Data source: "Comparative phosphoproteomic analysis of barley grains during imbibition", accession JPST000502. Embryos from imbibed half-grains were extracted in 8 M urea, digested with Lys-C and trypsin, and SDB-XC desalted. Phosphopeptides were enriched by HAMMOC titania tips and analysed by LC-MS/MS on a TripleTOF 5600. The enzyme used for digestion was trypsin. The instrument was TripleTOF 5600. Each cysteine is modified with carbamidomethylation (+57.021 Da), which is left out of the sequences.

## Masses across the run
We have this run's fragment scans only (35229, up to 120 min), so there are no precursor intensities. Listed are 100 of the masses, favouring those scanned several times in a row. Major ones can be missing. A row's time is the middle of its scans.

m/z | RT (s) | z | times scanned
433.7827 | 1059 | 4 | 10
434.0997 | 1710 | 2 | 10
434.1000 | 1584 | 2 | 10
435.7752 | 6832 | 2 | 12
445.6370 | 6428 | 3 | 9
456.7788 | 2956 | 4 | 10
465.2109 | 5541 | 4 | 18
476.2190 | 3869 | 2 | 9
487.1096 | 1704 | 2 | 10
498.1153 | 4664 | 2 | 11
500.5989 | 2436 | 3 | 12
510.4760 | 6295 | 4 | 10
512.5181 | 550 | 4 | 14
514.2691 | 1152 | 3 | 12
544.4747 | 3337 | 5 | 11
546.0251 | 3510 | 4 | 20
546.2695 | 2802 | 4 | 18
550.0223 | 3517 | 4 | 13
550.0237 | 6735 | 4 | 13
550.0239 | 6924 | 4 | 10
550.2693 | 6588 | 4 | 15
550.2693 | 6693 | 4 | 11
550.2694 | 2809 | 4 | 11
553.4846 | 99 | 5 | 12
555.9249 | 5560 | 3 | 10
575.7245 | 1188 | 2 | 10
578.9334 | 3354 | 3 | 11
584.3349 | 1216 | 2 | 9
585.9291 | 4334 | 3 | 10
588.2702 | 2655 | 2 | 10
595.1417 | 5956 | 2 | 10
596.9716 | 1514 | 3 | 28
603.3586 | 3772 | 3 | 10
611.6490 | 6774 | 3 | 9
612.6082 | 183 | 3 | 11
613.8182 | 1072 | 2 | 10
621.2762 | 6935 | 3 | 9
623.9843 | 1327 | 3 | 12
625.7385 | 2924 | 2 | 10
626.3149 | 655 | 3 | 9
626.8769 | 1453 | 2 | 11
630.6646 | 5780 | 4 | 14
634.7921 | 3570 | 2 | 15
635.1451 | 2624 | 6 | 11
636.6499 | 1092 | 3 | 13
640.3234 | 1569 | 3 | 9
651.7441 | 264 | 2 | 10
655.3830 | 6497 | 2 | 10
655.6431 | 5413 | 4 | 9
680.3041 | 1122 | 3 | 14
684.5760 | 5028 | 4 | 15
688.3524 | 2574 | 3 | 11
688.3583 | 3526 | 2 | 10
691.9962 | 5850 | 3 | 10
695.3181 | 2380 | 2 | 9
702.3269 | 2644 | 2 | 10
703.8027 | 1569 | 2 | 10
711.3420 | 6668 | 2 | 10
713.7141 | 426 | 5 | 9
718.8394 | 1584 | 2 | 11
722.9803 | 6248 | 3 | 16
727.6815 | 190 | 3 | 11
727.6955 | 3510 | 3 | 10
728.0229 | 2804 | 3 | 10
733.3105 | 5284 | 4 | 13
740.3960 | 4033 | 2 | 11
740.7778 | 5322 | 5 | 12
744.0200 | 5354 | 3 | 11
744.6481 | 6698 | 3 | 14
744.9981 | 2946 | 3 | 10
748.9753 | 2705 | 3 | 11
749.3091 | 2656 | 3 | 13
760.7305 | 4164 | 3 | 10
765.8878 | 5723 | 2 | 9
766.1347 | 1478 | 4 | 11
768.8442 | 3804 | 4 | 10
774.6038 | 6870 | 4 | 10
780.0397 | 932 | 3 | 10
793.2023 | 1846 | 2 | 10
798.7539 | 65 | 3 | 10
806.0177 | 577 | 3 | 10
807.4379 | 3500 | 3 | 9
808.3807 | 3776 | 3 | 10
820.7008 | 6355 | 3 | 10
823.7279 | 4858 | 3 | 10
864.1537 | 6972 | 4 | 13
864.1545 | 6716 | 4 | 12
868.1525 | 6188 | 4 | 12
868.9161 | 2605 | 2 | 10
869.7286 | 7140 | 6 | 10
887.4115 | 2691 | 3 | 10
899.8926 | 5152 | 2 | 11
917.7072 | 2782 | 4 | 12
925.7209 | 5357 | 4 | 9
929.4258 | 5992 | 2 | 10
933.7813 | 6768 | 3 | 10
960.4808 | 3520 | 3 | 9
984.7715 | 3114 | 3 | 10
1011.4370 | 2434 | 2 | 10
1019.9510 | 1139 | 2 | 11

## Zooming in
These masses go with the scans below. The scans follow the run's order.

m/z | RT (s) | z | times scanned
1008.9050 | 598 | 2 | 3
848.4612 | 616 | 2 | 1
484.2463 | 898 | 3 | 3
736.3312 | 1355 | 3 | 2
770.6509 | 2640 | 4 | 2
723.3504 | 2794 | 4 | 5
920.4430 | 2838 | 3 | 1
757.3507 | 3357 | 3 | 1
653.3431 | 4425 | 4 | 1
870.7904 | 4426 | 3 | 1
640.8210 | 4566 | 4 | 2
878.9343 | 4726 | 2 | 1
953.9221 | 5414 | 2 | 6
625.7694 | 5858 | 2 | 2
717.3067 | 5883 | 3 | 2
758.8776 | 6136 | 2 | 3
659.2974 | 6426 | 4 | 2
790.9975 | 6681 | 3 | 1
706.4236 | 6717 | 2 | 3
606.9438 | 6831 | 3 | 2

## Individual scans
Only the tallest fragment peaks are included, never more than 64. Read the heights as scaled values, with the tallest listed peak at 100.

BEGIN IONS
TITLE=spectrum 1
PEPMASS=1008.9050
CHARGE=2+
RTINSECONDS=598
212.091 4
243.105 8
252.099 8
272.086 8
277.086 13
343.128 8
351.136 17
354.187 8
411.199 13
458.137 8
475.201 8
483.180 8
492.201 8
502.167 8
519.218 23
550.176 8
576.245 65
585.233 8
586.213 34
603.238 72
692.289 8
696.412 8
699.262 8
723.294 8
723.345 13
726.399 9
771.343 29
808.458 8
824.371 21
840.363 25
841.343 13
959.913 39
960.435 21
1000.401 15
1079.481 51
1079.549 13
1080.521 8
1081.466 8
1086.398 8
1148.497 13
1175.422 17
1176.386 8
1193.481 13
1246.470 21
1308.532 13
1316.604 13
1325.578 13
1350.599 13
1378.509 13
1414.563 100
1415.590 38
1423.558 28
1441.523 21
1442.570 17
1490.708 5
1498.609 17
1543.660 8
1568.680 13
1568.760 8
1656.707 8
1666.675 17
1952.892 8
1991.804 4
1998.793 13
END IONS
Top candidate: DSSANQPAS[Phospho]PGTTFGPAGQM[Oxidation]
Confidence: 90%
Assignments: 351.136 = y3; 519.218 = y5; 576.245 = y6; 824.371 = y8; 1079.481 = y11; 1246.470 = y12; 1414.563 = y14; 603.238 = b6; 1498.609 = b15; 1666.675 = b17; 277.086 = y2-NH3; 1148.497 = y12-H3PO4; 1316.604 = y14-H3PO4; 272.086 = b3-H2O; 343.128 = b4-H2O; 585.233 = b6-H2O; 586.213 = b6-NH3; 840.363 = b9-H3PO4; 1175.422 = b12-H2O; 1423.558 = b14-H2O; 1568.680 = b17-H3PO4; 959.913 = parent-H3PO4 2+; 1000.401 = parent-NH3 2+; 411.199 = int. ANQP

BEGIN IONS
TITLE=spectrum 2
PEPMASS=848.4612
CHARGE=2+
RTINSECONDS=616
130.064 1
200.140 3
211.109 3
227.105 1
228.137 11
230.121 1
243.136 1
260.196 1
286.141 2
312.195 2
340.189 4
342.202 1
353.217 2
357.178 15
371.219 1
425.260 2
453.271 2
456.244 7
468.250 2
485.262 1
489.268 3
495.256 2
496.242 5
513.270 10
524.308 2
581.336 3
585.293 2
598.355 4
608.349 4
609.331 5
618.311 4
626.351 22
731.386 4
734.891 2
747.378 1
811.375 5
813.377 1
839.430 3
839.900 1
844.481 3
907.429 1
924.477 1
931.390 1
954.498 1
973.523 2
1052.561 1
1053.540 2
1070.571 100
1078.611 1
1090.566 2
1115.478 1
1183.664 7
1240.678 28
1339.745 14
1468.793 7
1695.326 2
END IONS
Top candidate: NLEVGIPELLENDIK
Confidence: 99%
Assignments: 260.196 = y2; 489.268 = y4; 618.311 = y5; 731.386 = y6; 844.481 = y7; 973.523 = y8; 1070.571 = y9; 1183.664 = y10; 1240.678 = y11; 1339.745 = y12; 1468.793 = y13; 734.891 = y13 2+; 228.137 = b2; 357.178 = b3; 456.244 = b4; 513.270 = b5; 626.351 = b6; 1078.611 = b10; 1052.561 = y9-H2O; 1053.540 = y9-NH3; 211.109 = b2-NH3; 495.256 = b5-H2O; 496.242 = b5-NH3; 608.349 = b6-H2O; 609.331 = b6-NH3; 200.140 = a2; 598.355 = a6; 243.136 = int. LE; 286.141 = int. EVG; 340.189 = int. IPE; 342.202 = int. LEV; 453.271 = int. IPEL; 485.262 = int. ELLE

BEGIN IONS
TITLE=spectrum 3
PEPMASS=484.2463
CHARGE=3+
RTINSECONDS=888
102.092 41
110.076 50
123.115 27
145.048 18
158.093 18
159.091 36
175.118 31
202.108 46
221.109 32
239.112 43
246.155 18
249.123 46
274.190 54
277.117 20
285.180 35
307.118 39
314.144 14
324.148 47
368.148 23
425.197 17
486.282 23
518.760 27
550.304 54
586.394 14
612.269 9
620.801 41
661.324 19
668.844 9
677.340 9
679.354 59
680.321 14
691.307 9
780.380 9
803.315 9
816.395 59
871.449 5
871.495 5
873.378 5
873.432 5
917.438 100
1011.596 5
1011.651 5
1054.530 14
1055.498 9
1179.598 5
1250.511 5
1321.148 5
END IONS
Top candidate: PLWHTHEFEVR
Confidence: 99%
Assignments: 175.118 = y1; 274.190 = y2; 550.304 = y4; 679.354 = y5; 816.395 = y6; 917.438 = y7; 620.801 = y9 2+; 677.340 = y10 2+; 158.093 = y1-NH3; 661.324 = y5-H2O; 518.760 = y8-H2O 2+; 249.123 = int. EF-CO; 277.117 = int. EF; 324.148 = int. WH; 425.197 = int. WHT; 159.091 = imm W

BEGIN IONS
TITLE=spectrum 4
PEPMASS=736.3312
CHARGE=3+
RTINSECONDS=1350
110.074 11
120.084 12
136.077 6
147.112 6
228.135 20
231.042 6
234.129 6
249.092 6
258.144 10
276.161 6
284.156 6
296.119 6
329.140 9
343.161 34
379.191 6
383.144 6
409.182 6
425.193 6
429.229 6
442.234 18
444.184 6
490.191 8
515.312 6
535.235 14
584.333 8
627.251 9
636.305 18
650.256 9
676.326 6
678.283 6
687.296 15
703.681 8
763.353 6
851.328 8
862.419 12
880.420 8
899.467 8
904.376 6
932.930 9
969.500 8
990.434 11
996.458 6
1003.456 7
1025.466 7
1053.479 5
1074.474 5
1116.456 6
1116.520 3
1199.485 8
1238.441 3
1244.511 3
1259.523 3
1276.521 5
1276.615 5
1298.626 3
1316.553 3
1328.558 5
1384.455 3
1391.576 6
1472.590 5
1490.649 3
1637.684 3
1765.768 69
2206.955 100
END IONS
Top candidate: INDVPGGYDHNYVLDSGDEK
Confidence: 99%
Assignments: 147.112 = y1; 276.161 = y2; 535.235 = y5; 650.256 = y6; 763.353 = y7; 862.419 = y8; 1025.466 = y9; 1765.768 = y16; 932.930 = y17 2+; 990.434 = y18 2+; 228.135 = b2; 343.161 = b3; 442.234 = b4; 258.144 = y2-H2O; 687.296 = y12-H2O 2+; 636.305 = b7-NH3; 1328.558 = b12-NH3; 490.191 = int. PGGYD; 627.251 = int. PGGYDH; 110.074 = imm H; 136.077 = imm Y

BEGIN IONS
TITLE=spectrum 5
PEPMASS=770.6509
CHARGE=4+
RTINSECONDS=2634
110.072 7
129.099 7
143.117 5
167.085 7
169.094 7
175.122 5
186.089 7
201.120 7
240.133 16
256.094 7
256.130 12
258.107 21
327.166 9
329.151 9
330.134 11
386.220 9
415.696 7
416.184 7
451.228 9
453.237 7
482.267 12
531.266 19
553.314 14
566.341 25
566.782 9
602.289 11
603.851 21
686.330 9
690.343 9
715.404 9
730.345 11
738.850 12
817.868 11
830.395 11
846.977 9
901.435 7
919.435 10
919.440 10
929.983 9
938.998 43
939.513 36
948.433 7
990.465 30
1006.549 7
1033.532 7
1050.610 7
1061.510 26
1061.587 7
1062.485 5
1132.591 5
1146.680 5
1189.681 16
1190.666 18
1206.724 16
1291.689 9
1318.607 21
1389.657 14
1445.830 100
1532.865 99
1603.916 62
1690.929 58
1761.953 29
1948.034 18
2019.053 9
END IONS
Top candidate: LGLRGS[Phospho]PSAAAAADASASPAAPAAAAGGLGRPLR
Confidence: 90%
Assignments: 175.122 = y1; 1206.724 = y13; 603.851 = y13 2+; 1445.830 = y16; 1532.865 = y17; 1603.916 = y18; 1690.929 = y19; 1761.953 = y20; 938.998 = y21 2+; 1948.034 = y22; 2019.053 = y23; 919.440 = b9; 990.465 = b10; 1061.510 = b11; 531.266 = b11 2+; 566.782 = b12 2+; 602.289 = b13 2+; 1318.607 = b14; 1389.657 = b15; 738.850 = b16 2+; 817.868 = b18 2+; 1189.681 = y13-NH3; 929.983 = y21-H2O 2+; 566.341 = b6-H3PO4; 830.395 = b8-H2O; 415.696 = b8-H2O 2+; 416.184 = b8-NH3 2+; 901.435 = b9-H2O; 482.267 = b11-H3PO4 2+; 553.314 = b13-H3PO4 2+; 1291.689 = b15-H3PO4; 686.330 = b15-H2O 2+; 730.345 = b16-NH3 2+; 143.117 = a2; 240.133 = int. PAA; 256.130 = int. PSA; 258.107 = int. AAD; 327.166 = int. PSAA

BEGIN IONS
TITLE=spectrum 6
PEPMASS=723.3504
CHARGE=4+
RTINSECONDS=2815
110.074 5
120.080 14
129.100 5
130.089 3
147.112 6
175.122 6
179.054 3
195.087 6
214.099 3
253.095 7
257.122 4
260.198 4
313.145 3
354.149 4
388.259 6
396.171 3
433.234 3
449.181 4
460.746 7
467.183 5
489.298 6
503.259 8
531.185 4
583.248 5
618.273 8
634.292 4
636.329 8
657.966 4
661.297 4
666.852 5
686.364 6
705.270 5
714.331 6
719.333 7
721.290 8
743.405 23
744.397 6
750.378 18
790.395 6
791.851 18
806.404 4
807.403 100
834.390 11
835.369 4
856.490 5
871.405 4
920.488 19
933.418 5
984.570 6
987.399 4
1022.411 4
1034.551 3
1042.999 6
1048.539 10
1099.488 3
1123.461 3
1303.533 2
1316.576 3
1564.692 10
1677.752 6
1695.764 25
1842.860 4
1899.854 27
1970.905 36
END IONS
Top candidate: ETAGTHDADRGQQGTGLFGALGNM[Oxidation]TGAIK
Confidence: 90%
Assignments: 147.112 = y1; 260.198 = y2; 388.259 = y4; 489.298 = y5; 636.329 = y6; 750.378 = y7; 807.403 = y8; 920.488 = y9; 460.746 = y9 2+; 1048.539 = y11; 791.851 = b16 2+; 1695.764 = b17; 1842.860 = b18; 1899.854 = b19; 1970.905 = b20; 714.331 = b22 3+; 130.089 = y1-NH3; 743.405 = y8-CH4SO; 856.490 = y9-CH4SO; 1564.692 = b16-H2O; 1677.752 = b17-H2O; 257.122 = int. QQ; 110.074 = imm H; 120.080 = imm F

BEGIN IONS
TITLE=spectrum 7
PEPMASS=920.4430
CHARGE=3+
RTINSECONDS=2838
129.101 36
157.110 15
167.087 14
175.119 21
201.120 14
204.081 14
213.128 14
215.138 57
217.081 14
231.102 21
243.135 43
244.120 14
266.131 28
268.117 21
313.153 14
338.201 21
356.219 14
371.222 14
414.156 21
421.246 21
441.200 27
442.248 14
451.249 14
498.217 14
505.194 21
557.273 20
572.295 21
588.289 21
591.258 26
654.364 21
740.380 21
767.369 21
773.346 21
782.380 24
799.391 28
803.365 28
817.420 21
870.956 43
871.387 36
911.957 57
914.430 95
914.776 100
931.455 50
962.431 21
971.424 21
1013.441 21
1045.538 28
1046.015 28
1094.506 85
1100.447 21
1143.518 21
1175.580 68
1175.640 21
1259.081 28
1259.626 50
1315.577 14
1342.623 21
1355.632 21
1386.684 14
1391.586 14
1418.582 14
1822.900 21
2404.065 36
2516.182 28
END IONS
Top candidate: EIITDPST[Phospho]PKPNPNPFNYEHQIK
Confidence: 65%
Runners-up: EIITDPS[Phospho]TPKPNPNPFNYEHQIK (25%)
Assignments, taking the likeliest candidate: 654.364 = y5; 817.420 = y6; 931.455 = y7; 1175.580 = y9; 588.289 = y9 2+; 1386.684 = y11; 799.391 = y13 2+; 1822.900 = y15; 911.957 = y15 2+; 1094.506 = y18 2+; 2404.065 = y20; 1259.081 = y21 2+; 243.135 = b2; 356.219 = b3; 572.295 = b5; 129.101 = y1-H2O; 371.222 = y3-NH3; 1045.538 = y18-H3PO4 2+; 1143.518 = y19-NH3 2+; 338.201 = b3-H2O; 1355.632 = b12-H2O; 215.138 = a2; 914.430 = parent-H2O 3+; 914.776 = parent-NH3 3+; 217.081 = int. TD

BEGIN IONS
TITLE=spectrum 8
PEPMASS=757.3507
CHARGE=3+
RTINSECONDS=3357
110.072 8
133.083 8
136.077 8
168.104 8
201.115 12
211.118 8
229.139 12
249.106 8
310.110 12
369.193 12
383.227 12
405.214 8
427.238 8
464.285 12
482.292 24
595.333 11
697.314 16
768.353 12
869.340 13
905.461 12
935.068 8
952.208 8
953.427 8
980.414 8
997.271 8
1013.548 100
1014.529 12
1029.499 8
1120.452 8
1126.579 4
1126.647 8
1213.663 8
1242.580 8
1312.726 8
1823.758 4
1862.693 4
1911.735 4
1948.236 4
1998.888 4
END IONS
Top candidate: no reliable match

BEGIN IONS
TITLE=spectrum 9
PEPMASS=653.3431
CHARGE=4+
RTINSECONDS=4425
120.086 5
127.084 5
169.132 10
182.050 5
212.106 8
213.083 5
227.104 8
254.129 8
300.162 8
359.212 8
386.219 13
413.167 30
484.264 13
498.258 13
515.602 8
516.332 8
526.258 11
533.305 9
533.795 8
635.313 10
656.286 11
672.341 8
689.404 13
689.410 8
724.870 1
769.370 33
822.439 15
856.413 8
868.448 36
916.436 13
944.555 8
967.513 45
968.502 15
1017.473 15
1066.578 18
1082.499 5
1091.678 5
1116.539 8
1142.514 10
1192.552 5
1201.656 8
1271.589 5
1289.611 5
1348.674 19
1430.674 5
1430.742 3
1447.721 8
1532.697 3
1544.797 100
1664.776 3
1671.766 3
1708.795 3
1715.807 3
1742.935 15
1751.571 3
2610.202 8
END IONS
Top candidate: DKPEADIVVVPVGSAVTEDFRPNR
Confidence: 90%
Assignments: 386.219 = y3; 1348.674 = y12; 1447.721 = y13; 1544.797 = y14; 515.602 = y14 3+; 822.439 = y15 2+; 1742.935 = y16; 656.286 = b6; 769.370 = b7; 868.448 = b8; 967.513 = b9; 484.264 = b9 2+; 1066.578 = b10; 533.795 = b10 2+; 916.436 = y7-NH3; 1017.473 = y8-NH3; 1116.539 = y9-NH3; 1430.742 = y13-NH3; 227.104 = b2-NH3; 212.106 = int. PN; 413.167 = int. PEAD; 526.258 = int. PEADI

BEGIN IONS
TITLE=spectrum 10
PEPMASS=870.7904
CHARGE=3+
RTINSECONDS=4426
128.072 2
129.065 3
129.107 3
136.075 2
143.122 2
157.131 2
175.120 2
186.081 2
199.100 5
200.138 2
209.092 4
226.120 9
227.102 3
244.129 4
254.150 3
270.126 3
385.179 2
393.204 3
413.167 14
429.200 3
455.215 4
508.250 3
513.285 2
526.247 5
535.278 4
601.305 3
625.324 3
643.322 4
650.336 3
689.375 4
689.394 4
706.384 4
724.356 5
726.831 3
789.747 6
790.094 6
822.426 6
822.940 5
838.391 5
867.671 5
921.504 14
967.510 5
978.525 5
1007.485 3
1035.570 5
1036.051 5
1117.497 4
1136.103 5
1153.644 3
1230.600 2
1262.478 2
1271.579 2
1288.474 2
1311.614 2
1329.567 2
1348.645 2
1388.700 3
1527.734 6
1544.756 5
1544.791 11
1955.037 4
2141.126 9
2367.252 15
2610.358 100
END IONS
Same neutral mass as scan 9, at another charge and at about the same time. The peaks in common include that scan's b9, y12, y14 and y15 2+.
Top candidate: DKPEADIVVVPVGSAVTEDFRPNR
Confidence: 90%
Assignments: 175.120 = y1; 689.375 = y5; 1348.645 = y12; 724.356 = y13 2+; 1544.791 = y14; 822.426 = y15 2+; 921.504 = y17 2+; 1955.037 = y18; 1035.570 = y19 2+; 2141.126 = y20; 2367.252 = y22; 789.747 = y22 3+; 244.129 = b2; 967.510 = b9; 1527.734 = y14-NH3; 226.120 = b2-H2O; 227.102 = b2-NH3; 2610.358 = parent; 254.150 = int. PVG; 413.167 = int. PEAD; 429.200 = int. EADI; 526.247 = int. PEADI

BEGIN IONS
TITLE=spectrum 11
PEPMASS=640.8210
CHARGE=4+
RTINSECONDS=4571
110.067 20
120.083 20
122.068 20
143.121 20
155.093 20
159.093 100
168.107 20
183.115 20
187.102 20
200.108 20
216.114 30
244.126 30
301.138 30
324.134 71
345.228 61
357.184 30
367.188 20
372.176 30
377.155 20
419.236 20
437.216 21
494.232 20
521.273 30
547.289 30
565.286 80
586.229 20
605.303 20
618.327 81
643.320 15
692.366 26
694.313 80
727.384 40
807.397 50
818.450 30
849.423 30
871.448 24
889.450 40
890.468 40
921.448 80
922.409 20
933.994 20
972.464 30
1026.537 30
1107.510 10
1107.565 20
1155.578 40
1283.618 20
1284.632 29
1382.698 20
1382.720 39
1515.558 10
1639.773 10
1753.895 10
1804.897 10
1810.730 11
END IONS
Top candidate: DAHIQELGGWAVEQHASLASDGLR
Confidence: 99%
Assignments: 345.228 = y3; 547.289 = y5; 618.327 = y6; 818.450 = y8; 1026.537 = y10; 1283.618 = y12; 1382.698 = y13; 727.384 = y14 2+; 1753.895 = y17; 933.994 = y18 2+; 324.134 = b3; 437.216 = b4; 565.286 = b5; 694.313 = b6; 807.397 = b7; 921.448 = b9; 1107.510 = b10; 871.448 = y9-H2O; 159.093 = imm W; 1284.632 = y12 iso1

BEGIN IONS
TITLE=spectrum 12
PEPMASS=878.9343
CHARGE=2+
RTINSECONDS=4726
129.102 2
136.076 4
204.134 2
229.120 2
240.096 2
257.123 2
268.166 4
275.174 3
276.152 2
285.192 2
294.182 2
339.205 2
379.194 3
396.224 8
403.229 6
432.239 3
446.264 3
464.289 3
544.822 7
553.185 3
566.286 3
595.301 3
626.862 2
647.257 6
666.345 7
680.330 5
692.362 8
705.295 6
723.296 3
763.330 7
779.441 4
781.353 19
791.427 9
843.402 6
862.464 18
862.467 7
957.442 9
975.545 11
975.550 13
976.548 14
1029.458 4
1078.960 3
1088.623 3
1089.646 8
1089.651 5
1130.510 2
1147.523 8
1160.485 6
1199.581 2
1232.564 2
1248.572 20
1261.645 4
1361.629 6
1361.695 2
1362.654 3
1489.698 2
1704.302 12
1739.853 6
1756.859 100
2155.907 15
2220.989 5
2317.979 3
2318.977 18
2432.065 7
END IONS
Top candidate: GPLQLTW[Trp->Kynurenin]NYNYGAAGK
Confidence: 90%
Assignments: 204.134 = y2; 275.174 = y3; 403.229 = y5; 566.286 = y6; 680.330 = y7; 843.402 = y8; 957.442 = y9; 1147.523 = y10; 1248.572 = y11; 1361.629 = y12; 1489.698 = y13; 268.166 = b3; 396.224 = b4; 129.102 = y1-H2O; 1130.510 = y10-NH3; 379.194 = b4-NH3; 1756.859 = parent; 136.076 = imm Y

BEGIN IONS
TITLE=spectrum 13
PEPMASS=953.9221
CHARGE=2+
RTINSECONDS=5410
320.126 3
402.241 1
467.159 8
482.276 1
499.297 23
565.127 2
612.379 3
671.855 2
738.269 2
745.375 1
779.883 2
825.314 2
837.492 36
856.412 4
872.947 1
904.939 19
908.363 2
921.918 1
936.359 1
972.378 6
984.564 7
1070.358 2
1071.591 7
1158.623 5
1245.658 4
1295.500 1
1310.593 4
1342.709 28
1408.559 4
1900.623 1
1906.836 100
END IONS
Top candidate: SYS[Phospho]M[Oxidation]PSSSFPQLPNIR
Confidence: 85%
Runners-up: S[Phospho]YSM[Oxidation]PSSSFPQLPNIR (10%)
Assignments, taking the likeliest candidate: 402.241 = y3; 499.297 = y4; 612.379 = y5; 837.492 = y7; 984.564 = y8; 1071.591 = y9; 1158.623 = y10; 1245.658 = y11; 1342.709 = y12; 671.855 = y12 2+; 745.375 = y13 2+; 565.127 = b4; 1070.358 = b9; 1408.559 = b12; 482.276 = y4-NH3; 779.883 = y14-H3PO4 2+; 320.126 = b3-H3PO4; 467.159 = b4-H3PO4; 738.269 = b7-H3PO4; 825.314 = b8-H3PO4; 972.378 = b9-H3PO4; 904.939 = parent-H3PO4 2+; 921.918 = parent-CH4SO 2+; 1906.836 = parent

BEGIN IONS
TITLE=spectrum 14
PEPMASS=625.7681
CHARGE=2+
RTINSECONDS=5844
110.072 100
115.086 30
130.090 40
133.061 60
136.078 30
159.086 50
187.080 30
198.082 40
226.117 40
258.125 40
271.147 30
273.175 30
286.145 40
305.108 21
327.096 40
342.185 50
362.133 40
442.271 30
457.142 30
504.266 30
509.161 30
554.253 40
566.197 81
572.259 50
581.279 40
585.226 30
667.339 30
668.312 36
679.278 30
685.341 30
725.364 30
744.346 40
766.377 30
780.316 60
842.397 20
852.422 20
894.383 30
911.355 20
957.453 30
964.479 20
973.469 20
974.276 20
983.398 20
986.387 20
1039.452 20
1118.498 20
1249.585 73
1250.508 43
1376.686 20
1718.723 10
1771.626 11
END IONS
Top candidate: DAVANTLGM[Oxidation]GGDN
Confidence: 99%
Assignments: 133.061 = y1; 305.108 = y3; 362.133 = y4; 509.161 = y5; 566.197 = y6; 679.278 = y7; 780.316 = y8; 286.145 = b3; 572.259 = b6; 685.341 = b7; 1118.498 = b12; 554.253 = b6-H2O; 667.339 = b7-H2O; 668.312 = b7-NH3

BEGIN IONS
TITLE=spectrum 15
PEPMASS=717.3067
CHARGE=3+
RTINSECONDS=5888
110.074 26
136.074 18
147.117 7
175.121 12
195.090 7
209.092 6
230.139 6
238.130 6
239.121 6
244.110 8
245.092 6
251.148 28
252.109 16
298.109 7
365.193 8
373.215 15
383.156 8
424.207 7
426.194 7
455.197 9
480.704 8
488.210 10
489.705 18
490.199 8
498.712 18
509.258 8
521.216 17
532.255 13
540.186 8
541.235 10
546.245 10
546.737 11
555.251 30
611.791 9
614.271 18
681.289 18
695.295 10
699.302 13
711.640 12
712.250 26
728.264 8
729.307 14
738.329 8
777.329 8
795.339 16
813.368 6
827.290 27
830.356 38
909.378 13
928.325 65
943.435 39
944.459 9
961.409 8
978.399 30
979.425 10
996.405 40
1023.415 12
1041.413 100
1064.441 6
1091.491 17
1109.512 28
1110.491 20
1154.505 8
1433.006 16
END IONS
Top candidate: LHNSGGDGGNSILTDGDS[Phospho]PEK
Confidence: 99%
Assignments: 373.215 = y3; 712.250 = y6; 827.290 = y7; 928.325 = y8; 1041.413 = y9; 521.216 = y9 2+; 1154.505 = y10; 251.148 = b2; 365.193 = b3; 681.289 = b7; 738.329 = b8; 795.339 = b9; 909.378 = b10; 455.197 = b10 2+; 996.405 = b11; 498.712 = b11 2+; 1109.512 = b12; 555.251 = b12 2+; 611.791 = b13 2+; 614.271 = y6-H3PO4; 729.307 = y7-H3PO4; 830.356 = y8-H3PO4; 943.435 = y9-H3PO4; 1023.415 = y9-H2O; 777.329 = b9-H2O; 978.399 = b11-H2O; 489.705 = b11-H2O 2+; 490.199 = b11-NH3 2+; 1091.491 = b12-H2O; 546.245 = b12-H2O 2+; 546.737 = b12-NH3 2+; 711.640 = parent-NH3 3+; 252.109 = int. HN; 110.074 = imm H

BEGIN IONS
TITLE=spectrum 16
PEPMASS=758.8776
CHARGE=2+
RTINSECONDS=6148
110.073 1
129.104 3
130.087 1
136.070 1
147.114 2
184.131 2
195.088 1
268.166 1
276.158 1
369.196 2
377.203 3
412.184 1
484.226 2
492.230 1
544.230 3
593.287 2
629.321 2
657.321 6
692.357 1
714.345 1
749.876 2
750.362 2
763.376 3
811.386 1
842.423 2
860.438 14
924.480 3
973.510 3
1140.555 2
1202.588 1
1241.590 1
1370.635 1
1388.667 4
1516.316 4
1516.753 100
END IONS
Top candidate: KGENDLPGLTDTEK
Confidence: 99%
Assignments: 147.114 = y1; 276.158 = y2; 377.203 = y3; 492.230 = y4; 593.287 = y5; 763.376 = y7; 860.438 = y8; 973.510 = y9; 1202.588 = y11; 1388.667 = y13; 544.230 = b5; 657.321 = b6; 811.386 = b8; 924.480 = b9; 1140.555 = b11; 1241.590 = b12; 1370.635 = b13; 129.104 = y1-H2O; 130.087 = y1-NH3; 842.423 = y8-H2O; 412.184 = b4-NH3; 629.321 = a6; 749.876 = parent-H2O 2+; 750.362 = parent-NH3 2+; 1516.753 = parent; 268.166 = int. LPG

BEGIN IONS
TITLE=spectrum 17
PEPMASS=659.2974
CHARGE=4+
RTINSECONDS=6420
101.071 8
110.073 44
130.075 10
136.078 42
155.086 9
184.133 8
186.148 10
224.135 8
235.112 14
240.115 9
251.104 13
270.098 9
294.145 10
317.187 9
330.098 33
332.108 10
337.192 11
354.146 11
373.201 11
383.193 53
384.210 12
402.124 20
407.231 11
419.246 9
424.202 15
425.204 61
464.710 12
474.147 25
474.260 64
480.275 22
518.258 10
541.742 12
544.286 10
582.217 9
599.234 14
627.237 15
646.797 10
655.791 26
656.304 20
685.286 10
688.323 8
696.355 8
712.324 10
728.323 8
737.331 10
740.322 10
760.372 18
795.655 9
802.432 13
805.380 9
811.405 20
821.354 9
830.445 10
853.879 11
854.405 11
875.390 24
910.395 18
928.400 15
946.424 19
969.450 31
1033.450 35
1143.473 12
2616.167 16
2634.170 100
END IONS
Top candidate: HPRT[Phospho]PTSAPGIDYQSADSEHLM[Oxidation]K
Confidence: 90%
Assignments: 294.145 = y2; 407.231 = y3; 544.286 = y4; 760.372 = y6; 875.390 = y7; 946.424 = y8; 1033.450 = y9; 853.879 = y15 2+; 688.323 = y19 3+; 928.400 = b8; 464.710 = b8 2+; 541.742 = b10 2+; 655.791 = b12 2+; 737.331 = b13 2+; 656.304 = y5-NH3; 474.260 = b4-H3PO4; 910.395 = b8-H2O; 646.797 = b12-H2O 2+; 728.323 = b13-H2O 2+; 2634.170 = parent; 332.108 = int. DSE; 383.193 = int. PGID; 101.071 = imm Q; 110.073 = imm H; 136.078 = imm Y

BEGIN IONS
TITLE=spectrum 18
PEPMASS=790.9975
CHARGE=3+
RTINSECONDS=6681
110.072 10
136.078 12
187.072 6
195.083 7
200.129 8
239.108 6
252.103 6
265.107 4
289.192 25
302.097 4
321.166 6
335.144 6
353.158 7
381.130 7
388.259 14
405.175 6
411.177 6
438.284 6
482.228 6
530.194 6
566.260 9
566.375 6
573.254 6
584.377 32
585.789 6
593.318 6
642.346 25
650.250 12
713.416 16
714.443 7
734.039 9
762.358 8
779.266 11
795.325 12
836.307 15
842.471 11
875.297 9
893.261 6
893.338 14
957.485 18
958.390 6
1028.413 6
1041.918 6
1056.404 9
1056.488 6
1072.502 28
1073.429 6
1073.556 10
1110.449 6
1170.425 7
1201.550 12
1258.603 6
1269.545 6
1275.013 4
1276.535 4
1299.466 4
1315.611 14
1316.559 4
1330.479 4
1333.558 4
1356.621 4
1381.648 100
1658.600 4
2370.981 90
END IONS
Top candidate: DGRS[Phospho]PDAGGYGGEDDEEPVVAAK
Confidence: 98%
Assignments: 289.192 = y3; 388.259 = y4; 584.377 = y6; 713.416 = y7; 842.471 = y8; 957.485 = y9; 1072.502 = y10; 1201.550 = y11; 1258.603 = y12; 1315.611 = y13; 779.266 = b7; 836.307 = b8; 1170.425 = b12; 1299.466 = b13; 1041.918 = b20 2+; 381.130 = b7-H2O 2+; 795.325 = b9-H3PO4; 875.297 = b9-H2O; 958.390 = b10-H3PO4; 1028.413 = b21-H3PO4 2+; 2370.981 = parent; 302.097 = int. GED; 136.078 = imm Y

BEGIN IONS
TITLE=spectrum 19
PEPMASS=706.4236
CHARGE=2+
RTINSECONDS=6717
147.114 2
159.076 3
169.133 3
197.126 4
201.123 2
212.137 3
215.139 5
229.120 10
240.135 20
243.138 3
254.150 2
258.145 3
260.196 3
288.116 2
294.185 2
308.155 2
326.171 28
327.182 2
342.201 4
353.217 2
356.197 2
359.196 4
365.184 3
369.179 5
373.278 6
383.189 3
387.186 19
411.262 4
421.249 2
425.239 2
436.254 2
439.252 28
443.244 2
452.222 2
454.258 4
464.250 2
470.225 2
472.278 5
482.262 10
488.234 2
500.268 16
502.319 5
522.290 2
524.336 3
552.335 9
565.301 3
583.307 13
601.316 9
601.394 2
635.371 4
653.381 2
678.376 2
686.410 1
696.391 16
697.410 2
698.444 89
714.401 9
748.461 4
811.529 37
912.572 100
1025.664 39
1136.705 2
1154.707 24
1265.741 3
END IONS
Top candidate: GTVEITIPVELIK
Confidence: 99%
Assignments: 147.114 = y1; 260.196 = y2; 373.278 = y3; 502.319 = y4; 601.394 = y5; 698.444 = y6; 811.529 = y7; 912.572 = y8; 1025.664 = y9; 1154.707 = y10; 159.076 = b2; 258.145 = b3; 387.186 = b4; 500.268 = b5; 601.316 = b6; 714.401 = b7; 1265.741 = b12; 1136.705 = y10-H2O; 240.135 = b3-H2O; 369.179 = b4-H2O; 482.262 = b5-H2O; 583.307 = b6-H2O; 696.391 = b7-H2O; 472.278 = a5; 686.410 = a7; 697.410 = parent-H2O 2+; 169.133 = int. PV-CO; 197.126 = int. PV; 201.123 = int. TV; 215.139 = int. IT; 229.120 = int. VE; 326.171 = int. PVE; 342.201 = int. VEI; 411.262 = int. TIPV; 439.252 = int. IPVE; 552.335 = int. PVELI

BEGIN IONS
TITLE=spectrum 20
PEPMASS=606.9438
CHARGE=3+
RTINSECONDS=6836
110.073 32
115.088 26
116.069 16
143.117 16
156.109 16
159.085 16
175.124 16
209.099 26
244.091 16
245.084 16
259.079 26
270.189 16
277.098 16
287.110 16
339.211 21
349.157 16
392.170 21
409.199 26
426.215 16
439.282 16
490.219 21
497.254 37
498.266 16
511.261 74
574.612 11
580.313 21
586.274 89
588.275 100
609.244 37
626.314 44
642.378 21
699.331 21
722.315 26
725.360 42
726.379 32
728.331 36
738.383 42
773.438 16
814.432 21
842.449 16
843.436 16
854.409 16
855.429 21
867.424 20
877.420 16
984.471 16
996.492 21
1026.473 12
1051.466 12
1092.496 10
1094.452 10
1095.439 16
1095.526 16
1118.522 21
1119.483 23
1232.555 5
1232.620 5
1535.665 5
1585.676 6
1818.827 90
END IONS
Top candidate: RIS[Phospho]GDINEEVEAHNR
Confidence: 99%
Assignments: 426.215 = y3; 497.254 = y4; 725.360 = y6; 854.409 = y7; 270.189 = b2; 609.244 = b5; 722.315 = b6; 1094.452 = b9; 339.211 = b3-H3PO4; 511.261 = b5-H3PO4; 738.383 = b7-H3PO4; 867.424 = b8-H3PO4; 996.492 = b9-H3PO4; 1095.526 = b10-H3PO4; 409.199 = a3; 110.073 = imm H

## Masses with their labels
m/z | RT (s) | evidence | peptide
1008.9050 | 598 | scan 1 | DSSANQPAS[Phospho]PGTTFGPAGQM[Oxidation]
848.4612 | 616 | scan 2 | NLEVGIPELLENDIK
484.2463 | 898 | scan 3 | PLWHTHEFEVR
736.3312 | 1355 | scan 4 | INDVPGGYDHNYVLDSGDEK
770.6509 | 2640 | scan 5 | LGLRGS[Phospho]PSAAAAADASASPAAPAAAAGGLGRPLR
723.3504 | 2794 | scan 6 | ETAGTHDADRGQQGTGLFGALGNM[Oxidation]TGAIK
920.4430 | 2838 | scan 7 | EIITDPST[Phospho]PKPNPNPFNYEHQIK (site uncertain)
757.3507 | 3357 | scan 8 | not assigned
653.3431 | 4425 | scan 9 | DKPEADIVVVPVGSAVTEDFRPNR
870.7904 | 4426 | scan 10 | DKPEADIVVVPVGSAVTEDFRPNR
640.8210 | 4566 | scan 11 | DAHIQELGGWAVEQHASLASDGLR
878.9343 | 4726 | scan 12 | GPLQLTW[Trp->Kynurenin]NYNYGAAGK
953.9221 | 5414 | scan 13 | SYS[Phospho]M[Oxidation]PSSSFPQLPNIR (site uncertain)
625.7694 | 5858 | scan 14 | DAVANTLGM[Oxidation]GGDN
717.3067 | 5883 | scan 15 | LHNSGGDGGNSILTDGDS[Phospho]PEK
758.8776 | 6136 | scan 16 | KGENDLPGLTDTEK
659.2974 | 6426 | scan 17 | HPRT[Phospho]PTSAPGIDYQSADSEHLM[Oxidation]K
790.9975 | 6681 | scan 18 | DGRS[Phospho]PDAGGYGGEDDEEPVVAAK
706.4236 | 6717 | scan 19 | GTVEITIPVELIK
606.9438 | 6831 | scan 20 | RIS[Phospho]GDINEEVEAHNR